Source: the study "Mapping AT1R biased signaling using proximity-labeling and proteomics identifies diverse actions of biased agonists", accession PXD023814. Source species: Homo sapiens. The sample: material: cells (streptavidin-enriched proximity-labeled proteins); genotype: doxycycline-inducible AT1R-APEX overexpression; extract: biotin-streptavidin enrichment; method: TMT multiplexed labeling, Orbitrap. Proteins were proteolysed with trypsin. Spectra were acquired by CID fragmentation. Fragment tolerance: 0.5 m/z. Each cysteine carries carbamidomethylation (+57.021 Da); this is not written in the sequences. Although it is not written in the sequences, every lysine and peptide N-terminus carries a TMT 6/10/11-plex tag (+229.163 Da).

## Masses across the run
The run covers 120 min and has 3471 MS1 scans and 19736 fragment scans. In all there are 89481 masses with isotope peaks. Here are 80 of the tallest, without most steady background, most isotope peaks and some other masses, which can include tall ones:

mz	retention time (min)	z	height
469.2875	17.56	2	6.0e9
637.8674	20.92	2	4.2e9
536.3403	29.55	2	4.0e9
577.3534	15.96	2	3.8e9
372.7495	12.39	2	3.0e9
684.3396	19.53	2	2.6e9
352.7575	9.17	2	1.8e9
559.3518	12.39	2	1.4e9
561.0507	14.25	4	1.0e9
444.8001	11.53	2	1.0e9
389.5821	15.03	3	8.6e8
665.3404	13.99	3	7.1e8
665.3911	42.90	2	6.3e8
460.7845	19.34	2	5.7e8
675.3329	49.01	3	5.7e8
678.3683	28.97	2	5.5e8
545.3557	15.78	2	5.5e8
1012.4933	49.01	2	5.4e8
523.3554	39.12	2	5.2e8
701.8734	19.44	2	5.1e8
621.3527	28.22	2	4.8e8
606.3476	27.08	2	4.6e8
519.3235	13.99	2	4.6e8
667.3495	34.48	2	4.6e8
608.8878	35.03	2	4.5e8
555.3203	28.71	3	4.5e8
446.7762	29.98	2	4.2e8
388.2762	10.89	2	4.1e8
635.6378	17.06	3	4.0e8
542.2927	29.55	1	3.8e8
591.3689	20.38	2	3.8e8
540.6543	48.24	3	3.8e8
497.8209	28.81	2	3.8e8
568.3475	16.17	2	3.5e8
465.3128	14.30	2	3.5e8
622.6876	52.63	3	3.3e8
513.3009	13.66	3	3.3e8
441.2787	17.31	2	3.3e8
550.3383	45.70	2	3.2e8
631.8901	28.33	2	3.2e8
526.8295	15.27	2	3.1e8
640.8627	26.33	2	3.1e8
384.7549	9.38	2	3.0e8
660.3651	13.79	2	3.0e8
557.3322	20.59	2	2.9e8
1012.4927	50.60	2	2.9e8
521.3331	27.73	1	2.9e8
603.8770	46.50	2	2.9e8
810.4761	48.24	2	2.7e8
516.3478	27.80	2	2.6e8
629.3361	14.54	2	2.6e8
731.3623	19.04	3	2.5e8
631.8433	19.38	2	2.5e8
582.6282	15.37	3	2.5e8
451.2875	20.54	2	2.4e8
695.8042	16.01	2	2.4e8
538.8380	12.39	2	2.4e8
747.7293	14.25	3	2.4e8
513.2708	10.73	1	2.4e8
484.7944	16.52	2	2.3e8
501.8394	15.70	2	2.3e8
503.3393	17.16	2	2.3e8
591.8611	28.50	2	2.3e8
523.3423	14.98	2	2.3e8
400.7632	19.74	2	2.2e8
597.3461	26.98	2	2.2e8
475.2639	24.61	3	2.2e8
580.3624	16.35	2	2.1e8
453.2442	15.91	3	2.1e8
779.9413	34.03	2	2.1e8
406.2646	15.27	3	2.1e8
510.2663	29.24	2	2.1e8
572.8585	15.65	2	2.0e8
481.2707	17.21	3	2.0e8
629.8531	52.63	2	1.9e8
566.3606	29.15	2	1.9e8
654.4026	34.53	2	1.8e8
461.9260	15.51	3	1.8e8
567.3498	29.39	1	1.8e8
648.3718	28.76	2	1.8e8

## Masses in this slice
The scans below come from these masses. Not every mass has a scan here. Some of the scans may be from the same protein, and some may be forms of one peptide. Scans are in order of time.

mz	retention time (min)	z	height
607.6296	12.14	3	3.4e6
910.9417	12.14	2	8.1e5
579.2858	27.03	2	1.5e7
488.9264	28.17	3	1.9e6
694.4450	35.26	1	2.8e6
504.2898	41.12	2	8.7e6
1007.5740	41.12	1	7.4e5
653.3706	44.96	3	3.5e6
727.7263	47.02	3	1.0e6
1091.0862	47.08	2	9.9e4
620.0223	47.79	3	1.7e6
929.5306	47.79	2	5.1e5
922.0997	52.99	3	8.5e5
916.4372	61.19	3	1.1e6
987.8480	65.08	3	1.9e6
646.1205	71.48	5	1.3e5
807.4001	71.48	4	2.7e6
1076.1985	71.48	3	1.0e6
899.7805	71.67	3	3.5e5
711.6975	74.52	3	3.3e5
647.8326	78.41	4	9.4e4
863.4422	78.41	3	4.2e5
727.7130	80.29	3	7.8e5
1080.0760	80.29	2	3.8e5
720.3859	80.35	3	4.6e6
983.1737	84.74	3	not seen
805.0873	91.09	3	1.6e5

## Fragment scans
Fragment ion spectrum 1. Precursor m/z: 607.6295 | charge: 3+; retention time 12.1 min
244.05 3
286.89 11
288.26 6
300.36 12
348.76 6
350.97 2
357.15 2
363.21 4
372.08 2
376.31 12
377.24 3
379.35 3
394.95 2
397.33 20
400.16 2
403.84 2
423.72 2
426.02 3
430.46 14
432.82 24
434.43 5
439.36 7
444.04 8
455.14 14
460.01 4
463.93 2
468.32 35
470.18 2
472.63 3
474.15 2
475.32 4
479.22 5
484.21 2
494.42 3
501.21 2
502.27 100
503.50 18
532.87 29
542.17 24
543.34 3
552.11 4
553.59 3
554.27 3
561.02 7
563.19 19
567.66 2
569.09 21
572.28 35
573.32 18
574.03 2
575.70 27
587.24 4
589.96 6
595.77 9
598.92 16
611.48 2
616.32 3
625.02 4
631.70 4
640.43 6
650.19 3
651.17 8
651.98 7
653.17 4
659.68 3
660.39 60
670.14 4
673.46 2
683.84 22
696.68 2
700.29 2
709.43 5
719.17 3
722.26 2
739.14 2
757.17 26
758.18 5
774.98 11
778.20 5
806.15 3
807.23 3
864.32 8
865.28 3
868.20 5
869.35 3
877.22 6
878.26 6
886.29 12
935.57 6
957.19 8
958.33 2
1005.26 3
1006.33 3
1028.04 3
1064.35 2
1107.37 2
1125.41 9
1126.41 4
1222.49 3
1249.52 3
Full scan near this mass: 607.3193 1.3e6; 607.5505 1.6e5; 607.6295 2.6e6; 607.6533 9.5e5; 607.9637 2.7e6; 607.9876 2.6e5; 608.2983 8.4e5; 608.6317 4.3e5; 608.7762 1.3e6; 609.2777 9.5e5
Potential peptides:
1) GSQPPPAAESQSS[+79.9663]LR, probability 95%
Protein: Band 4.1-like protein 2 (EPB41L2, O43491)
Annotation: {"y2": 288.26, "y3": 455.14, "y4": 542.17, "y5": 670.14, "y6": 757.17, "y7": 886.29, "y8": 957.19, "y8^2+": 479.22, "y10": 1125.41, "y10^2+": 563.19, "y11": 1222.49, "y12^2+": 660.39, "b3": 502.27, "b6^2+": 397.33, "b7": 864.32, "b7^2+": 432.82, "b8": 935.57, "b8^2+": 468.32, "b9^2+": 532.87, "b12^2+": 683.84, "y3-H3PO4": 357.15, "y5-H3PO4": 572.28, "y8-H3PO4^2+": 430.46, "b3-H2O": 484.21, "b14-H3PO4^2+": 774.98, "y7^2+ or y4-H3PO4": 444.04, "y4 13C": 543.34, "y6 13C": 758.18, "b7 13C": 865.28, "y8 13C": 958.33, "y10 13C": 1126.41}

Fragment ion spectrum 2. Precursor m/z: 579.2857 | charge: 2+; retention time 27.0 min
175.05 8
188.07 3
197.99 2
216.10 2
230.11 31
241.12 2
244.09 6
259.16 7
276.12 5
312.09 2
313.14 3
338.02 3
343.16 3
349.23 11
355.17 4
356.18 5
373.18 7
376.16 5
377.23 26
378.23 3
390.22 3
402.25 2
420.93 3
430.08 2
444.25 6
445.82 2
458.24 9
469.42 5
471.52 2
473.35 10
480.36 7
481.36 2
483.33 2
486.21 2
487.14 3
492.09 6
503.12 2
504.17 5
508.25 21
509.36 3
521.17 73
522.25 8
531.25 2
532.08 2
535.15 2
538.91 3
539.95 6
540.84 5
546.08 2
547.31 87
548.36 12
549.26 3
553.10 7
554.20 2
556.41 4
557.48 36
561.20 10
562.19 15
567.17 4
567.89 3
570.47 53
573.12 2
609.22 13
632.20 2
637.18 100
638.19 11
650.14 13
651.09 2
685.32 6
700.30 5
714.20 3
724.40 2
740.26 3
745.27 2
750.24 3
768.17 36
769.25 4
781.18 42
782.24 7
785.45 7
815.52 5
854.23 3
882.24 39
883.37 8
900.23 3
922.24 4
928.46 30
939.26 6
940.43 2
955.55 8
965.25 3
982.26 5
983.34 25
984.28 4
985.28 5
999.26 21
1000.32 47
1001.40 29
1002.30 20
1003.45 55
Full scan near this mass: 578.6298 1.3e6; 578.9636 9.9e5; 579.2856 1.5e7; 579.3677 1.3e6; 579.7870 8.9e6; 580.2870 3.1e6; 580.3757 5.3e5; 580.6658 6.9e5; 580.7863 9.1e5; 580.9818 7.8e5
Potential peptides:
1) FMEMNTR, probability 99%
Protein: Methylcrotonoyl-CoA carboxylase subunit alpha, mitochondrial (MCCC1, Q96RQ3)
Annotation: {"y1": 175.05, "y2": 276.12, "y3": 390.22, "y4": 521.17, "y5": 650.14, "y6": 781.18, "b1": 377.23, "b2": 508.25, "b3": 637.18, "b4": 768.17, "b5": 882.24, "b6": 983.34, "y4-H2O": 503.12, "y5-H2O": 632.20, "b4-H2O": 750.24, "b6-H2O": 965.25, "a1": 349.23, "a3": 609.22, "a4": 740.26, "prec-H2O^2+": 570.47, "b1 13C": 378.23, "b2 13C": 509.36, "y4 13C": 522.25, "b3 13C": 638.19, "y5 13C": 651.09, "b4 13C": 769.25, "y6 13C": 782.24, "b5 13C": 883.37, "b6 13C": 984.28}

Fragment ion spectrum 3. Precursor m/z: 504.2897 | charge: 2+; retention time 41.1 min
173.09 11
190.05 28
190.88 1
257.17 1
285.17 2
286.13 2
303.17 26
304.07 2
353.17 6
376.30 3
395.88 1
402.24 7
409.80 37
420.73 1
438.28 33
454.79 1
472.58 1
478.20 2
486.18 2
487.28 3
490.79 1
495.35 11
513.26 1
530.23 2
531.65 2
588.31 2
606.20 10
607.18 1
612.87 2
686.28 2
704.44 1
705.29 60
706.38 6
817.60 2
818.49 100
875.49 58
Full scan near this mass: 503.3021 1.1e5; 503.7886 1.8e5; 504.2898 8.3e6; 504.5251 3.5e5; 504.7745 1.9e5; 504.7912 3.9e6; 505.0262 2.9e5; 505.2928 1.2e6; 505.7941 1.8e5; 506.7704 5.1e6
Potential peptides:
1) TFQVLGN, probability 99%
Protein: Methylcrotonoyl-CoA carboxylase subunit alpha, mitochondrial (MCCC1, Q96RQ3)
Annotation: {"y2": 190.05, "y4": 402.24, "b2": 478.20, "b3": 606.20, "b4": 705.29, "b5": 818.49, "b6": 875.49, "y2-NH3": 173.09, "y3-NH3": 286.13, "y3 or a1": 303.17, "prec-H2O^2+": 495.35, "b3 13C": 607.18, "b4 13C": 706.38}

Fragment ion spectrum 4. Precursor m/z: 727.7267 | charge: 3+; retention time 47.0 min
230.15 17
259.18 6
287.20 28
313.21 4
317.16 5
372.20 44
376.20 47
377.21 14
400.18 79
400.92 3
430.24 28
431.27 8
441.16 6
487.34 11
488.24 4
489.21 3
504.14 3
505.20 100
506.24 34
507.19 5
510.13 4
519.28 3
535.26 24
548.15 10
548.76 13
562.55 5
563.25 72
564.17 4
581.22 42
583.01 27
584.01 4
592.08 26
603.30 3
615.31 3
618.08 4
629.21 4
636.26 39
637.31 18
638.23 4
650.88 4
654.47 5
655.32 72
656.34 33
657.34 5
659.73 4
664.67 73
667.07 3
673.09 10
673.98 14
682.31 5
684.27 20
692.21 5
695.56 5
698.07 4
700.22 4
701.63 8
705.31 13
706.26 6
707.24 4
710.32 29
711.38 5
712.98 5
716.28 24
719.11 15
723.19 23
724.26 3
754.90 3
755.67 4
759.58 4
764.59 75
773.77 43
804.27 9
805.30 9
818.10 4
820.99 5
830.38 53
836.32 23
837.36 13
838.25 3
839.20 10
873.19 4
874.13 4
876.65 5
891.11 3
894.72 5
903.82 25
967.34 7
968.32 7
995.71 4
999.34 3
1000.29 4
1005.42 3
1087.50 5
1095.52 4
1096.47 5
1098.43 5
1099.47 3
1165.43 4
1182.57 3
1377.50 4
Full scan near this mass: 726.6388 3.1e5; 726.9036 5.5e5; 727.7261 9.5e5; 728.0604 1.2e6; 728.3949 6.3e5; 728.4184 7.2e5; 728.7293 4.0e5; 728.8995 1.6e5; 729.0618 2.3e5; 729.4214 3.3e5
Potential peptides:
1) SIGPAPSQQSYLSMEK, probability 99%
Protein: Methylcrotonoyl-CoA carboxylase subunit alpha, mitochondrial (MCCC1, Q96RQ3)
Annotation: {"y1": 376.20, "y2": 505.20, "y3": 636.26, "y4": 723.19, "y5": 836.32, "b1": 317.16, "b2": 430.24, "b5": 655.32, "b9": 1095.52, "b9^2+": 548.76, "b10": 1182.57, "b10^2+": 592.08, "b11^2+": 673.09, "b13^2+": 773.77, "b15^2+": 903.82, "y4-H2O": 705.31, "b10-H2O^2+": 583.01, "b3 or y2-H2O": 487.34, "y1 13C": 377.21, "b2 13C": 431.27, "y2 13C": 506.24, "b5 13C": 656.34, "y4 13C": 724.26, "y5 13C": 837.36}

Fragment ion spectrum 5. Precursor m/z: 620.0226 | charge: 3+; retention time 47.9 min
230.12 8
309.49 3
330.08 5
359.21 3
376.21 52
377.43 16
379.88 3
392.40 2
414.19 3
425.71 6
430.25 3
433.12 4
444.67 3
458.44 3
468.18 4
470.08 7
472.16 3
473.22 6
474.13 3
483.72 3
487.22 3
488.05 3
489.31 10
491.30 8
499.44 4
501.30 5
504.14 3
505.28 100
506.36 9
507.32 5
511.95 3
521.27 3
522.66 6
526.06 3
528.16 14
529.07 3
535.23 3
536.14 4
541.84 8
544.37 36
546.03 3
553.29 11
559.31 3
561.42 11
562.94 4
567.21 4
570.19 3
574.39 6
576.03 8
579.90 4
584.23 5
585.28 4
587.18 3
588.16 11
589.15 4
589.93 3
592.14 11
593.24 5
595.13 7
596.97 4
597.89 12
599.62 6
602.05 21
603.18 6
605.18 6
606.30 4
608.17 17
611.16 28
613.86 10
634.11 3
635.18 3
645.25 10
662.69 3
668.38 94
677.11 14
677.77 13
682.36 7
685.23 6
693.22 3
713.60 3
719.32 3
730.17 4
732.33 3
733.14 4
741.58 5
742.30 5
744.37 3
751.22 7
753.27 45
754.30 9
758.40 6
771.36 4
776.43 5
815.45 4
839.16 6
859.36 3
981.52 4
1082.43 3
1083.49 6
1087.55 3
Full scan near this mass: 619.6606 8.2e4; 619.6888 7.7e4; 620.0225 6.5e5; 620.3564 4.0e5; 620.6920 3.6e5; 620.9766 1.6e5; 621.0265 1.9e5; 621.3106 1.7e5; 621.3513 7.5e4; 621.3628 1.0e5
Potential peptides:
1) QGGPLAPMTGTIEK, probability 99%
Protein: Methylcrotonoyl-CoA carboxylase subunit alpha, mitochondrial (MCCC1, Q96RQ3)
Annotation: {"y1": 376.21, "y2": 505.28, "y4": 719.32, "y5": 776.43, "y8^2+": 553.29, "y10^2+": 645.25, "b3": 472.16, "b5": 682.36, "b6": 753.27, "b8": 981.52, "b8^2+": 491.30, "b9^2+": 541.84, "b12^2+": 677.77, "y8-H2O^2+": 544.37, "b10-H2O^2+": 561.42, "b12-H2O^2+": 668.38, "y2 13C": 506.36, "b6 13C": 754.30}

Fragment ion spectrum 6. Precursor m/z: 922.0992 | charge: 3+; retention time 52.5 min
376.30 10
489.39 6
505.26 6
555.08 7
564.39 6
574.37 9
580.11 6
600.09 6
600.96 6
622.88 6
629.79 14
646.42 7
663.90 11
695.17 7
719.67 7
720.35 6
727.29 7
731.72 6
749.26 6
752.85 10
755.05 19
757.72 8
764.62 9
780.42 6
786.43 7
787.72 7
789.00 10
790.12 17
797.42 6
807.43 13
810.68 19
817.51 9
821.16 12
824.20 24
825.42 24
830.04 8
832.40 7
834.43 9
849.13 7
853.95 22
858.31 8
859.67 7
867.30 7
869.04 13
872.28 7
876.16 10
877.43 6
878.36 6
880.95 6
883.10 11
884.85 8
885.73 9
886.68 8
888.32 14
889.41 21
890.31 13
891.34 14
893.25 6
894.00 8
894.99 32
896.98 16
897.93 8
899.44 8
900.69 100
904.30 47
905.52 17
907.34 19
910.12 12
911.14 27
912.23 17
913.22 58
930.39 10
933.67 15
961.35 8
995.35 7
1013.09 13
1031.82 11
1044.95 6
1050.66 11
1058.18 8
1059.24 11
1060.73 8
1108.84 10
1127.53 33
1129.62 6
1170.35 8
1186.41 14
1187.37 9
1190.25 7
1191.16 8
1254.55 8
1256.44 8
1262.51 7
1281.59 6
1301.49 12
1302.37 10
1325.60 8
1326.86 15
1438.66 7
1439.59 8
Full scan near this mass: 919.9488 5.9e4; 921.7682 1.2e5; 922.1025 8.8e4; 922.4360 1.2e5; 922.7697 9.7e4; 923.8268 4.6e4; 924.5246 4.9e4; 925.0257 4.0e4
Potential peptides:
1) AM[+15.9949]TDTFTLQAHDQFSPFSSSSGR at M+1, probability 65%
2) AM[+15.9949]TDTFTLQ[+0.9840]AHDQFSPFSSSSGR, probability 10%
3) AM[+15.9949]TDTFTLQAHDQ[+0.9840]FSPFSSSSGR, probability 5%
Protein: Methylcrotonoyl-CoA carboxylase subunit alpha, mitochondrial (MCCC1, Q96RQ3), if the peptide is right
Annotation (best match): {"y6": 580.11, "y7": 727.29, "y8": 824.20, "y9": 911.14, "y10": 1058.18, "y11": 1186.41, "y12": 1301.49, "y13^2+": 719.67, "y14^2+": 755.05, "y19^2+": 1050.66, "b9": 1254.55, "b10": 1325.60, "b11^2+": 731.72, "y9-H2O": 893.25, "b7-H2O": 995.35, "b15-H2O^2+": 961.35, "b19-H2O^2+": 1170.35, "y11 13C": 1187.37, "y12 13C": 1302.37}

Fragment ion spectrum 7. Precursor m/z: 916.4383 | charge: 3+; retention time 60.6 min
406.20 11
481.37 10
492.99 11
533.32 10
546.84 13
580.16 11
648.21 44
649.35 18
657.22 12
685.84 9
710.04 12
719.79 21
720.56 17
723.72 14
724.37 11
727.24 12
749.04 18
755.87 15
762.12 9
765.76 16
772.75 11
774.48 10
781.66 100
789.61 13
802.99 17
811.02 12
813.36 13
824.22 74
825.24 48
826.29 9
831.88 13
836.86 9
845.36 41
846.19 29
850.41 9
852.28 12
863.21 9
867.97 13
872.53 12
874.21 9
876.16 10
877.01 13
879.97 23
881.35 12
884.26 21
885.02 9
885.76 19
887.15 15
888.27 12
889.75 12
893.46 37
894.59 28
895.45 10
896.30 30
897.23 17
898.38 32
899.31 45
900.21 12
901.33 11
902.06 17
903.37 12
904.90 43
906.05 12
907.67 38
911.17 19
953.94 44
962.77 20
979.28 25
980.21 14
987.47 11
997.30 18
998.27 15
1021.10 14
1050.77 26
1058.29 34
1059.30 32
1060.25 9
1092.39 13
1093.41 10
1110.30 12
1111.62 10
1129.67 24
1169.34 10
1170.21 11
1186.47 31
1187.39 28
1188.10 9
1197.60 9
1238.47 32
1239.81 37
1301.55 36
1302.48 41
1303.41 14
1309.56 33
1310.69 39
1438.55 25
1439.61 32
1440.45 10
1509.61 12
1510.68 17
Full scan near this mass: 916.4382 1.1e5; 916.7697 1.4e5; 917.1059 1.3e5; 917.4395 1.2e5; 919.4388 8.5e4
Potential peptides:
1) AMTDTFTLQAHDQFSPFSSSSGR, probability 99%
Protein: Methylcrotonoyl-CoA carboxylase subunit alpha, mitochondrial (MCCC1, Q96RQ3)
Annotation: {"y4": 406.20, "y5": 492.99, "y6": 580.16, "y7": 727.24, "y8": 824.22, "y9": 911.17, "y10": 1058.29, "y11": 1186.47, "y12": 1301.55, "y13": 1438.55, "y13^2+": 719.79, "y14": 1509.61, "b4": 648.21, "b6": 896.30, "b7": 997.30, "b9": 1238.47, "b10": 1309.56, "b11^2+": 723.72, "b12^2+": 781.66, "b13^2+": 845.36, "b4 13C": 649.35, "y8 13C": 825.24, "b6 13C": 897.23, "y11 13C": 1187.39}

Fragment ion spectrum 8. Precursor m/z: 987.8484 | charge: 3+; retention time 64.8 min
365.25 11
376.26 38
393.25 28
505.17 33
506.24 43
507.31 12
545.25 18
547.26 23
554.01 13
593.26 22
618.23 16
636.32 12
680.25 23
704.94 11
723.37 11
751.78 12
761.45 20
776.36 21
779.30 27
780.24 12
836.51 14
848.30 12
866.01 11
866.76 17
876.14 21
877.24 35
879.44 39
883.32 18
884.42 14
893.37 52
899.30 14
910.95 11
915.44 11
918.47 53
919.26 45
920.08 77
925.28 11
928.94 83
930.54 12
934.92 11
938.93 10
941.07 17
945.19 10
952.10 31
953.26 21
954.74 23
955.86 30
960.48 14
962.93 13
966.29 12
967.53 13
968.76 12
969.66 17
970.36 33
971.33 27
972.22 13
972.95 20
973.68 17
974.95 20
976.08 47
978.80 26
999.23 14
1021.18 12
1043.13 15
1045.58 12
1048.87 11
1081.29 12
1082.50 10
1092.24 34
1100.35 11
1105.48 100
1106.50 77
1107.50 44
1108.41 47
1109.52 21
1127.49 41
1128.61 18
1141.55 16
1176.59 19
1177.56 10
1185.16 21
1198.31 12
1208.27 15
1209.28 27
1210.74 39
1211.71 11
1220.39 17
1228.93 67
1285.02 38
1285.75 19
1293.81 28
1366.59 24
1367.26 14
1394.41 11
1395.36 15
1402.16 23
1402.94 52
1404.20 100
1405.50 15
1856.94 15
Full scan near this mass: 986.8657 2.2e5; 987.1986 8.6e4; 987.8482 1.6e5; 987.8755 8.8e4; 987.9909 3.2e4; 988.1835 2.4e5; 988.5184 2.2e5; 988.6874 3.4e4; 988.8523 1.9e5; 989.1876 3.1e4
Potential peptides: none found

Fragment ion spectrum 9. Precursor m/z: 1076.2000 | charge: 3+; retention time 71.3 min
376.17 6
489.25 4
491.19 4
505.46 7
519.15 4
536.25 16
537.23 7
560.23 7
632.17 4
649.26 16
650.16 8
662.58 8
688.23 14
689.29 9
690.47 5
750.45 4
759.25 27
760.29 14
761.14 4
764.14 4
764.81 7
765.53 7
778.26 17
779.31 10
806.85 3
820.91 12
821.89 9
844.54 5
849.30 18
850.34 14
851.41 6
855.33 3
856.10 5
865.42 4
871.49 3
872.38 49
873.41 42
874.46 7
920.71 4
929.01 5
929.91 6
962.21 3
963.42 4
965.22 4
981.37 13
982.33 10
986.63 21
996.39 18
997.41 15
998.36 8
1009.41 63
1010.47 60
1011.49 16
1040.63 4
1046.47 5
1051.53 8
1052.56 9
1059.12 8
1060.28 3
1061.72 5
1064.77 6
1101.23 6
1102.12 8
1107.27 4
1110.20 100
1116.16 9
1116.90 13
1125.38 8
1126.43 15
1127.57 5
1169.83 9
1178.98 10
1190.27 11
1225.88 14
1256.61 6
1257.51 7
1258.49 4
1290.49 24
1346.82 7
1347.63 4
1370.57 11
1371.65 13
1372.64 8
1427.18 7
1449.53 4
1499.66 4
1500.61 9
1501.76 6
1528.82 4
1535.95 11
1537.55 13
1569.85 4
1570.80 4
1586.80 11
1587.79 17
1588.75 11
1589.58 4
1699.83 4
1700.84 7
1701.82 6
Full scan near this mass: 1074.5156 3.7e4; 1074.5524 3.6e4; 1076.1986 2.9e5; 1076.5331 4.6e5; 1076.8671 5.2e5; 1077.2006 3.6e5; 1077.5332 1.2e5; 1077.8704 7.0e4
Potential peptides:
1) TSAAQAIHPGCGFLSENMEFAELCK, probability 99%
Protein: Methylcrotonoyl-CoA carboxylase subunit alpha, mitochondrial (MCCC1, Q96RQ3)
Annotation: {"y1": 376.17, "y2": 536.25, "y3": 649.26, "y4": 778.26, "y5": 849.30, "y6": 996.39, "y7": 1125.38, "y8": 1256.61, "y9": 1370.57, "y10": 1499.66, "b3": 489.25, "b4": 560.23, "b5": 688.23, "b6": 759.25, "b7": 872.38, "b8": 1009.41, "b14^2+": 820.91, "b16^2+": 929.01, "b18^2+": 1051.53, "b19^2+": 1116.16, "y2-NH3": 519.15, "y2 13C": 537.23, "y3 13C": 650.16, "y4 13C": 779.31}

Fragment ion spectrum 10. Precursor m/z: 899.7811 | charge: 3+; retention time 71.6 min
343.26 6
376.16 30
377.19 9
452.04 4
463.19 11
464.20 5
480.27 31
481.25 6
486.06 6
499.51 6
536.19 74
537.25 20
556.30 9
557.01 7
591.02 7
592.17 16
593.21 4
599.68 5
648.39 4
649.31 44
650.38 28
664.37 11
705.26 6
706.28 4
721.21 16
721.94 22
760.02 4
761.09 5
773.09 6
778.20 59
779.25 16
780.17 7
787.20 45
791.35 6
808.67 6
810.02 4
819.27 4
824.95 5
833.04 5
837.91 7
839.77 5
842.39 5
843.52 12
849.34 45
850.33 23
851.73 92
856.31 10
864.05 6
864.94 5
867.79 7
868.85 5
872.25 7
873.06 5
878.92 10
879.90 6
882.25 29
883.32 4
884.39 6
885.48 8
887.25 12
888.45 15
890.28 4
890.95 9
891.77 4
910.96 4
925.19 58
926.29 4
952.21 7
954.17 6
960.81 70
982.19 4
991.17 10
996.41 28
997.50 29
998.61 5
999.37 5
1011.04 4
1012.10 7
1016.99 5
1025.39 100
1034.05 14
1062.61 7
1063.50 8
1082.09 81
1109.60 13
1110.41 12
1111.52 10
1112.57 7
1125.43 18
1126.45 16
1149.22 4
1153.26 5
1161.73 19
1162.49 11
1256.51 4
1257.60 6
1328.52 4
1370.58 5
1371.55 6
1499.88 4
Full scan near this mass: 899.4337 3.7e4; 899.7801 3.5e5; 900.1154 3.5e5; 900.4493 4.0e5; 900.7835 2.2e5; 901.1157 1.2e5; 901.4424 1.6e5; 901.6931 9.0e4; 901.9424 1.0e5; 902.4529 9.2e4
Against scan 9, this peptide measures about 529.26 Da lighter. Recurring here: that scan's y2, y3, y4, y5, y6, y7, y8 and y9. Moved by the same mass, divided by the ion's charge: that scan's b7 to 343.26 (b1 here), b8 to 480.27 (b2 here), b14^2+ to 556.30 (b8^2+ here), b16^2+ to 664.37 (b10^2+ here), b18^2+ to 787.20 (b12^2+ here).
Potential peptides:
1) IHPGCGFLSENMEFAELCK, probability 99%
Protein: Methylcrotonoyl-CoA carboxylase subunit alpha, mitochondrial (MCCC1, Q96RQ3)
Annotation: {"y1": 376.16, "y2": 536.19, "y3": 649.31, "y4": 778.20, "y5": 849.34, "y6": 996.41, "y7": 1125.43, "y8": 1256.51, "y9": 1370.58, "y17^2+": 1109.60, "b1": 343.26, "b2": 480.27, "b8^2+": 556.30, "b9^2+": 599.68, "b10^2+": 664.37, "b11^2+": 721.21, "b12^2+": 787.20, "b13^2+": 851.73, "b14^2+": 925.19, "b15^2+": 960.81, "b16^2+": 1025.39, "b18^2+": 1161.73, "b2-NH3": 463.19, "y1 13C": 377.19, "b2-NH3 13C": 464.20, "b2 13C": 481.25, "y2 13C": 537.25, "y4 13C": 779.25, "y7 13C": 1126.45}

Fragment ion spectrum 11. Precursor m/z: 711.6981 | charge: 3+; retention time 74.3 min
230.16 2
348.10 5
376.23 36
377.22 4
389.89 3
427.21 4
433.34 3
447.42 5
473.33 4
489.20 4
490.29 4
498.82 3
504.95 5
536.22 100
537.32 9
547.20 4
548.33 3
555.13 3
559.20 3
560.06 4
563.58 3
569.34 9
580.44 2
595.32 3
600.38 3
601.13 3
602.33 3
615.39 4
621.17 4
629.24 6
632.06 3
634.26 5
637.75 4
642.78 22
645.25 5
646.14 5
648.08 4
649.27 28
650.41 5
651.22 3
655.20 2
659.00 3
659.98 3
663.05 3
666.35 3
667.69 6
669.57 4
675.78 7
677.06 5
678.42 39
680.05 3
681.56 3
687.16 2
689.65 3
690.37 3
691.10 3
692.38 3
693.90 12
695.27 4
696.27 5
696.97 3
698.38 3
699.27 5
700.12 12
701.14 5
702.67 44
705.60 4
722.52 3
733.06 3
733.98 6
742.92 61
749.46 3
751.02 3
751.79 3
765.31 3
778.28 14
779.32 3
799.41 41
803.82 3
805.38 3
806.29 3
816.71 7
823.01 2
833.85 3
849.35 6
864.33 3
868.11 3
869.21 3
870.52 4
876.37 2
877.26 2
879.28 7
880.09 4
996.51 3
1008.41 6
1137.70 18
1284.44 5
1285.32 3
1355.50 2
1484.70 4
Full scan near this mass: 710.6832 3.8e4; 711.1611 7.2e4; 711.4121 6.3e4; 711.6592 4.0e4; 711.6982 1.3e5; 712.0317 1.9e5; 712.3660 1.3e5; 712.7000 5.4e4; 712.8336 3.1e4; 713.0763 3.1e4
Relative to scan 10, this peptide measures about 564.25 Da lighter. Recurring here: that scan's y1, y2, y3, y4, y5 and y6. Shifted by that mass, divided by the ion's charge: scan 10's b13^2+ to 569.34 (b8^2+ here), b14^2+ to 642.78 (b9^2+ here), b15^2+ to 678.42 (b10^2+ here), b16^2+ to 742.92 (b11^2+ here).
Potential peptides:
1) GFLSENMEFAELCK, probability 99%
Protein: Methylcrotonoyl-CoA carboxylase subunit alpha, mitochondrial (MCCC1, Q96RQ3)
Annotation: {"y1": 376.23, "y2": 536.22, "y3": 649.27, "y4": 778.28, "y5": 849.35, "y6": 996.51, "b3": 547.20, "b4": 634.26, "b7": 1008.41, "b8^2+": 569.34, "b9": 1284.44, "b9^2+": 642.78, "b10": 1355.50, "b10^2+": 678.42, "b11": 1484.70, "b11^2+": 742.92, "b12^2+": 799.41, "y1 13C": 377.22, "y2 13C": 537.32, "y3 13C": 650.41, "y4 13C": 779.32, "b9 13C": 1285.32}

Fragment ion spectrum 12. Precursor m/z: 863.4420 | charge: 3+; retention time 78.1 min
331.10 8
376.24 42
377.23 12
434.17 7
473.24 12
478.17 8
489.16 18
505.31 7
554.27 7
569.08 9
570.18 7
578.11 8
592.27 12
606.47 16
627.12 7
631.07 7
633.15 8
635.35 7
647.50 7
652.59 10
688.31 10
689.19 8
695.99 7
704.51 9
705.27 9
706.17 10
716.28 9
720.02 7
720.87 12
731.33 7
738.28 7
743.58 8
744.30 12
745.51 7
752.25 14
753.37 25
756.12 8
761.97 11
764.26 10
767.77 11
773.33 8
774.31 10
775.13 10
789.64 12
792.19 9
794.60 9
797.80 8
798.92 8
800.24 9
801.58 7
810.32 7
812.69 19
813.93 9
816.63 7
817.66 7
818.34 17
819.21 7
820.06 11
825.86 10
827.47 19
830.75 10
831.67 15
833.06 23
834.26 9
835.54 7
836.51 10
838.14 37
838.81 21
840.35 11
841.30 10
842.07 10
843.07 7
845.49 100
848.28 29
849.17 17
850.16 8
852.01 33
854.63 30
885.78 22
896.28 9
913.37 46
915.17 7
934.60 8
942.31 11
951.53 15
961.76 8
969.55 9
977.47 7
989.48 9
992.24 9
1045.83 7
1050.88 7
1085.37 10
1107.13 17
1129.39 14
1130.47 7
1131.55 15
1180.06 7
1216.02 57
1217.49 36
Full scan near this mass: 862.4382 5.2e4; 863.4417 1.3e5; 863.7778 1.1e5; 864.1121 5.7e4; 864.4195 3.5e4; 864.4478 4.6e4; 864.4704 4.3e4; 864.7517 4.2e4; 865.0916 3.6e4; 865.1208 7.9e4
Potential peptides:
1) TFQVLGNLYSEGDCTYLK and a sodium ion in place of a proton (+21.982 Da), position not fixed by the fragments, probability 90%
Protein: Methylcrotonoyl-CoA carboxylase subunit alpha, mitochondrial (MCCC1, Q96RQ3)
Annotation: {"y1": 376.24, "y2": 489.16, "y4": 753.37, "y5": 913.37, "y7^2+": 554.27, "y13^2+": 885.78, "y14^2+": 942.31, "y15^2+": 992.24, "y17^2+": 1129.39, "b1": 331.10, "b2": 478.17, "b5": 818.34, "b7": 989.48, "b9^2+": 633.15, "b13^2+": 838.14, "b17^2+": 1107.13, "y3-NH3": 635.35, "b4-NH3": 688.31, "y11^2+ or b5-H2O": 800.24, "y1 13C": 377.23, "b5 13C": 819.21}

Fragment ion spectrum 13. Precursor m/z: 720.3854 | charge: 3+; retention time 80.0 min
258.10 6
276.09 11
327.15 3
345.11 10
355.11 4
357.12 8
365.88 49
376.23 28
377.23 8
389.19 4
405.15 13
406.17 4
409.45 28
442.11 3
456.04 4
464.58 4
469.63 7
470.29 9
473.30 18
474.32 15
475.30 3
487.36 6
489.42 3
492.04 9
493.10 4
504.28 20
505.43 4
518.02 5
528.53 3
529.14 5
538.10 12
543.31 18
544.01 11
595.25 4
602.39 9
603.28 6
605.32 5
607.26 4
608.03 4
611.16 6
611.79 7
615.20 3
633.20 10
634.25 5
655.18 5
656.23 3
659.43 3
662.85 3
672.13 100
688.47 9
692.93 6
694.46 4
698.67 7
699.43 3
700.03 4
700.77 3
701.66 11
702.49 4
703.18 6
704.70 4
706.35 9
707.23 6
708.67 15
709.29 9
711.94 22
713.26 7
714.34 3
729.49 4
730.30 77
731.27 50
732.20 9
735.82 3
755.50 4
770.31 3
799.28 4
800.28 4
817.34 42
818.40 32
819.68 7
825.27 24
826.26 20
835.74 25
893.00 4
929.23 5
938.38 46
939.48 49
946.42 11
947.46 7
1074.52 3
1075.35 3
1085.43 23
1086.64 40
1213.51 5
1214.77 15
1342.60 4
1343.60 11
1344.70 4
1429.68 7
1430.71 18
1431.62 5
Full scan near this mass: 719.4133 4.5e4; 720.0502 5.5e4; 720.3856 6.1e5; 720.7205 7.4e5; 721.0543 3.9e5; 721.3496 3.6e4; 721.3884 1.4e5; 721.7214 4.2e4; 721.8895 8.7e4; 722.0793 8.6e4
Potential peptides:
1) DYFGLLFQESPEQK, probability 99%
Protein: Band 4.1-like protein 2 (EPB41L2, O43491)
Annotation: {"y1": 376.23, "y2": 504.28, "y3": 633.20, "y4": 730.30, "y4^2+": 365.88, "y5": 817.34, "y6": 946.42, "y7": 1074.52, "y7^2+": 538.10, "y8^2+": 611.16, "b1": 345.11, "b3": 655.18, "b5": 825.27, "b6": 938.38, "b7": 1085.43, "b7^2+": 543.31, "b8": 1213.51, "b8^2+": 607.26, "b9": 1342.60, "b9^2+": 672.13, "y4-NH3": 713.26, "y5-NH3": 800.28, "y8-H2O^2+": 602.39, "b10-H2O^2+": 706.35, "y1 13C": 377.23, "y2 13C": 505.43, "y3 13C": 634.25, "y4-NH3 13C": 714.34, "y6 13C": 947.46}

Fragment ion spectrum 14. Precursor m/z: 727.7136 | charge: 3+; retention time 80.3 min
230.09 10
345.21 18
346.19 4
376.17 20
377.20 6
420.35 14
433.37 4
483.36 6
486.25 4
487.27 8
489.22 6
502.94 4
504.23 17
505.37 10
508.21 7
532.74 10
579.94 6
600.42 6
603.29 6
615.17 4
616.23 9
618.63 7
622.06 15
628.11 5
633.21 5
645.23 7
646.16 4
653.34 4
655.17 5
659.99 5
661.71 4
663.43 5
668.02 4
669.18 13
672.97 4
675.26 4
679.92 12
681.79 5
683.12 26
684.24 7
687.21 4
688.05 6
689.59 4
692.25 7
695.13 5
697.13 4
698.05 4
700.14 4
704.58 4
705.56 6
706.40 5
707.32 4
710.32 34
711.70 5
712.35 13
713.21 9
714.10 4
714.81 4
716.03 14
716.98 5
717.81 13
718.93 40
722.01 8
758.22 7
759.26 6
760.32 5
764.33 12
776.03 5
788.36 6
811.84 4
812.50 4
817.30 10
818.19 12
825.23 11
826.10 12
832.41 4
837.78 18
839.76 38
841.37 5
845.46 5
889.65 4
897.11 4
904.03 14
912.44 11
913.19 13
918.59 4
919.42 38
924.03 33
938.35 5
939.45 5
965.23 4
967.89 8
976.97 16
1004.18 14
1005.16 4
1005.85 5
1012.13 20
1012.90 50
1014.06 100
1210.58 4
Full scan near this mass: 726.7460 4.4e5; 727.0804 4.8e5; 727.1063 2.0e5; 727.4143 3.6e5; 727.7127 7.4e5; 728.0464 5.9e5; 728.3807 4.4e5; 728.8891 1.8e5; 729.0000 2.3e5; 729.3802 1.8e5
Against scan 13, the neutral mass is about 21.98 Da heavier. Shared peaks include scan 13's b1, y1 and y2.
Potential peptides:
1) DYFGLLFQESPEQK and a sodium ion in place of a proton (+21.982 Da), position not fixed by the fragments, probability 90%
Protein: Band 4.1-like protein 2 (EPB41L2, O43491)
Annotation: {"y1": 376.17, "y2": 504.23, "y5^2+": 420.35, "y12^2+": 837.78, "y13^2+": 919.42, "b1": 345.21, "b2": 508.21, "b4": 712.35, "b12^2+": 839.76, "y2-NH3": 487.27, "y11^2+ or b11^2+": 764.33, "prec-H2O^3+": 722.01, "y1 13C": 377.20}

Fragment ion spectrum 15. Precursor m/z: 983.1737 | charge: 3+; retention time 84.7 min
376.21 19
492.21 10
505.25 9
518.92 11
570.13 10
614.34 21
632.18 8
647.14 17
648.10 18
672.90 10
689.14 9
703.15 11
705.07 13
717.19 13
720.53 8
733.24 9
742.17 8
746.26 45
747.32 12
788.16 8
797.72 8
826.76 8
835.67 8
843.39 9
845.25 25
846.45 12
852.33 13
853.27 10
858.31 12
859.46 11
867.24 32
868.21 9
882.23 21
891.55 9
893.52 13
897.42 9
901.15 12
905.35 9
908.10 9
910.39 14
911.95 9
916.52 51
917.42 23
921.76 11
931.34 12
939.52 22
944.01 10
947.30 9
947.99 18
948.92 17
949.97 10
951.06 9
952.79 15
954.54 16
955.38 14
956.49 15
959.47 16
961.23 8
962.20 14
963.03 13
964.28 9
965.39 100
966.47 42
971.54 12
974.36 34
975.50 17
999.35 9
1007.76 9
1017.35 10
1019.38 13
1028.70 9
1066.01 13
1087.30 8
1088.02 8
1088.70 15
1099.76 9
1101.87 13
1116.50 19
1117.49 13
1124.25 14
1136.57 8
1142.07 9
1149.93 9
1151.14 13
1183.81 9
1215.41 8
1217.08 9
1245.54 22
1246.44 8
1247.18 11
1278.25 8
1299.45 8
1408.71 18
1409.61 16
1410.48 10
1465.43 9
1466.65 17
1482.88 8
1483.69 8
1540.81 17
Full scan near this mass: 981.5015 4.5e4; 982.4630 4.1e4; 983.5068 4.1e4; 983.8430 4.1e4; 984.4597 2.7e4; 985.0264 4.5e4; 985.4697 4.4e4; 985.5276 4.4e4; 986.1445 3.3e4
Potential peptides:
1) DFPGAAGEISAYGPGLVSIAVVQDGDGR, probability 99%
Protein: Band 4.1-like protein 2 (EPB41L2, O43491)
Annotation: {"y6": 647.14, "y7": 746.26, "y8": 845.25, "y11": 1116.50, "y15^2+": 742.17, "y17^2+": 852.33, "b2": 492.21, "b8": 974.36, "b9": 1087.30, "b11": 1245.54, "b12": 1408.71, "b16^2+": 867.24, "b17^2+": 916.52, "b22^2+": 1151.14, "y7 13C": 747.32, "b8 13C": 975.50, "y11 13C": 1117.49, "b11 13C": 1246.44, "b12 13C": 1409.61}

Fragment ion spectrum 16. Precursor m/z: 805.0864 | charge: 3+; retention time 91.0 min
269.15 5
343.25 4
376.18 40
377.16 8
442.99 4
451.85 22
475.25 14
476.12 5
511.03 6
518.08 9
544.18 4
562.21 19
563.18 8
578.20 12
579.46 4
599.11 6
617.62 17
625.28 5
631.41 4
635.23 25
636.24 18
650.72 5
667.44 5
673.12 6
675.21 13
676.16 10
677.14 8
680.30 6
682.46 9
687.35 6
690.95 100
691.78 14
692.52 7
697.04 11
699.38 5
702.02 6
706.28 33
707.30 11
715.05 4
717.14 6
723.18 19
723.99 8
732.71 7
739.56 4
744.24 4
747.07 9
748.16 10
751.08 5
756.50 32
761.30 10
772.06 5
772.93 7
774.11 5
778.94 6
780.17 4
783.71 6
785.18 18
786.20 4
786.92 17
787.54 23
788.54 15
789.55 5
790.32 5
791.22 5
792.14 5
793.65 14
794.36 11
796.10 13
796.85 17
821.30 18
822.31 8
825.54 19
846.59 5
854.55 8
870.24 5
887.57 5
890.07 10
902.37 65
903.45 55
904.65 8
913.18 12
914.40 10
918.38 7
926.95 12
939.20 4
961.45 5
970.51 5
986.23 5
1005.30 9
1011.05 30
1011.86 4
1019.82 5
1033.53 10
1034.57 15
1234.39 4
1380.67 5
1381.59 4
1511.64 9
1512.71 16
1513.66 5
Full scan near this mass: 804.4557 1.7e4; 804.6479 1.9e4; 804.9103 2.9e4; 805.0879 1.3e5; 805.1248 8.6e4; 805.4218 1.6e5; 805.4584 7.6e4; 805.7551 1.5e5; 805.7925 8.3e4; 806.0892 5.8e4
Potential peptides:
1) IYAEDPSNNFMPVAGPLVHL, probability 99%
Protein: Methylcrotonoyl-CoA carboxylase subunit alpha, mitochondrial (MCCC1, Q96RQ3)
Annotation: {"y2": 269.15, "y5": 578.20, "y6": 635.23, "y9": 902.37, "y9^2+": 451.85, "y10": 1033.53, "y14^2+": 748.16, "y15^2+": 796.85, "b1": 343.25, "b5": 821.30, "b6": 918.38, "b7": 1005.30, "b10": 1380.67, "b10^2+": 690.95, "b11": 1511.64, "b11^2+": 756.50, "b14^2+": 890.07, "y7 or b4": 706.28, "y16^2+ or b13^2+": 854.55, "b5 13C": 822.31, "b10 13C": 1381.59}

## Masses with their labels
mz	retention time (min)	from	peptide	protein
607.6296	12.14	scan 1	GSQPPPAAESQSS[+79.9663]LR	EPB41L2
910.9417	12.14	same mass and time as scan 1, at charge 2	GSQPPPAAESQSS[+79.9663]LR	EPB41L2
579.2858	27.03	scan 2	FMEMNTR	MCCC1
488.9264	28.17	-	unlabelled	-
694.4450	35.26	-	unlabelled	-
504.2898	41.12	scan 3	TFQVLGN	MCCC1
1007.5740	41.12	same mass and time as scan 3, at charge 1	TFQVLGN	MCCC1
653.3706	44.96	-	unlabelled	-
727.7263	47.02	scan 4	SIGPAPSQQSYLSMEK	MCCC1
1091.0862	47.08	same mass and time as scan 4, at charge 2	SIGPAPSQQSYLSMEK	MCCC1
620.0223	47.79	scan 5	QGGPLAPMTGTIEK	MCCC1
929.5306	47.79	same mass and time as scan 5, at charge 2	QGGPLAPMTGTIEK	MCCC1
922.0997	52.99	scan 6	AM[+15.9949]TDTFTLQAHDQFSPFSSSSGR at M+1 (uncertain)	MCCC1, if the peptide is right
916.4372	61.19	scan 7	AMTDTFTLQAHDQFSPFSSSSGR	MCCC1
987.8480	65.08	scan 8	unlabelled	-
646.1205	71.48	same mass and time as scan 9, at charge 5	TSAAQAIHPGCGFLSENMEFAELCK	MCCC1
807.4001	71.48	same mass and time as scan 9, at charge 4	TSAAQAIHPGCGFLSENMEFAELCK	MCCC1
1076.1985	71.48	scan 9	TSAAQAIHPGCGFLSENMEFAELCK	MCCC1
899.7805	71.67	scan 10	IHPGCGFLSENMEFAELCK	MCCC1
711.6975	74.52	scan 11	GFLSENMEFAELCK	MCCC1
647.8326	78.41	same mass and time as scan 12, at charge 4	TFQVLGNLYSEGDCTYLK, carrying a sodium ion in place of a proton (+21.982 Da) at an undetermined site	MCCC1
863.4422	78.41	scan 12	TFQVLGNLYSEGDCTYLK with a sodium ion in place of a proton (+21.982 Da); the site is not settled	MCCC1
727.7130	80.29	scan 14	DYFGLLFQESPEQK + a sodium ion in place of a proton (+21.982 Da) (site open)	EPB41L2
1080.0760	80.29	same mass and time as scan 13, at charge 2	DYFGLLFQESPEQK	EPB41L2
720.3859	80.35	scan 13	DYFGLLFQESPEQK	EPB41L2
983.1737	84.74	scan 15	DFPGAAGEISAYGPGLVSIAVVQDGDGR	EPB41L2
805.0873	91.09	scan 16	IYAEDPSNNFMPVAGPLVHL	MCCC1

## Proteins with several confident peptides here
- Scans 1, 13, 14 and 15: 3 peptides of Band 4.1-like protein 2 (EPB41L2, O43491). These scans cover residues 46-60, 257-270 and 566-593 of its 1005 residues.
- Scans 2, 3, 4, 5, 7, 9, 10, 11, 12 and 16: 10 peptides of Methylcrotonoyl-CoA carboxylase subunit alpha, mitochondrial (MCCC1, Q96RQ3). These scans cover residues 97-112, 119-143, 333-339, 386-405, 521-543, 582-599 and 646-659 of its 725 residues. Scan 6 may belong here too.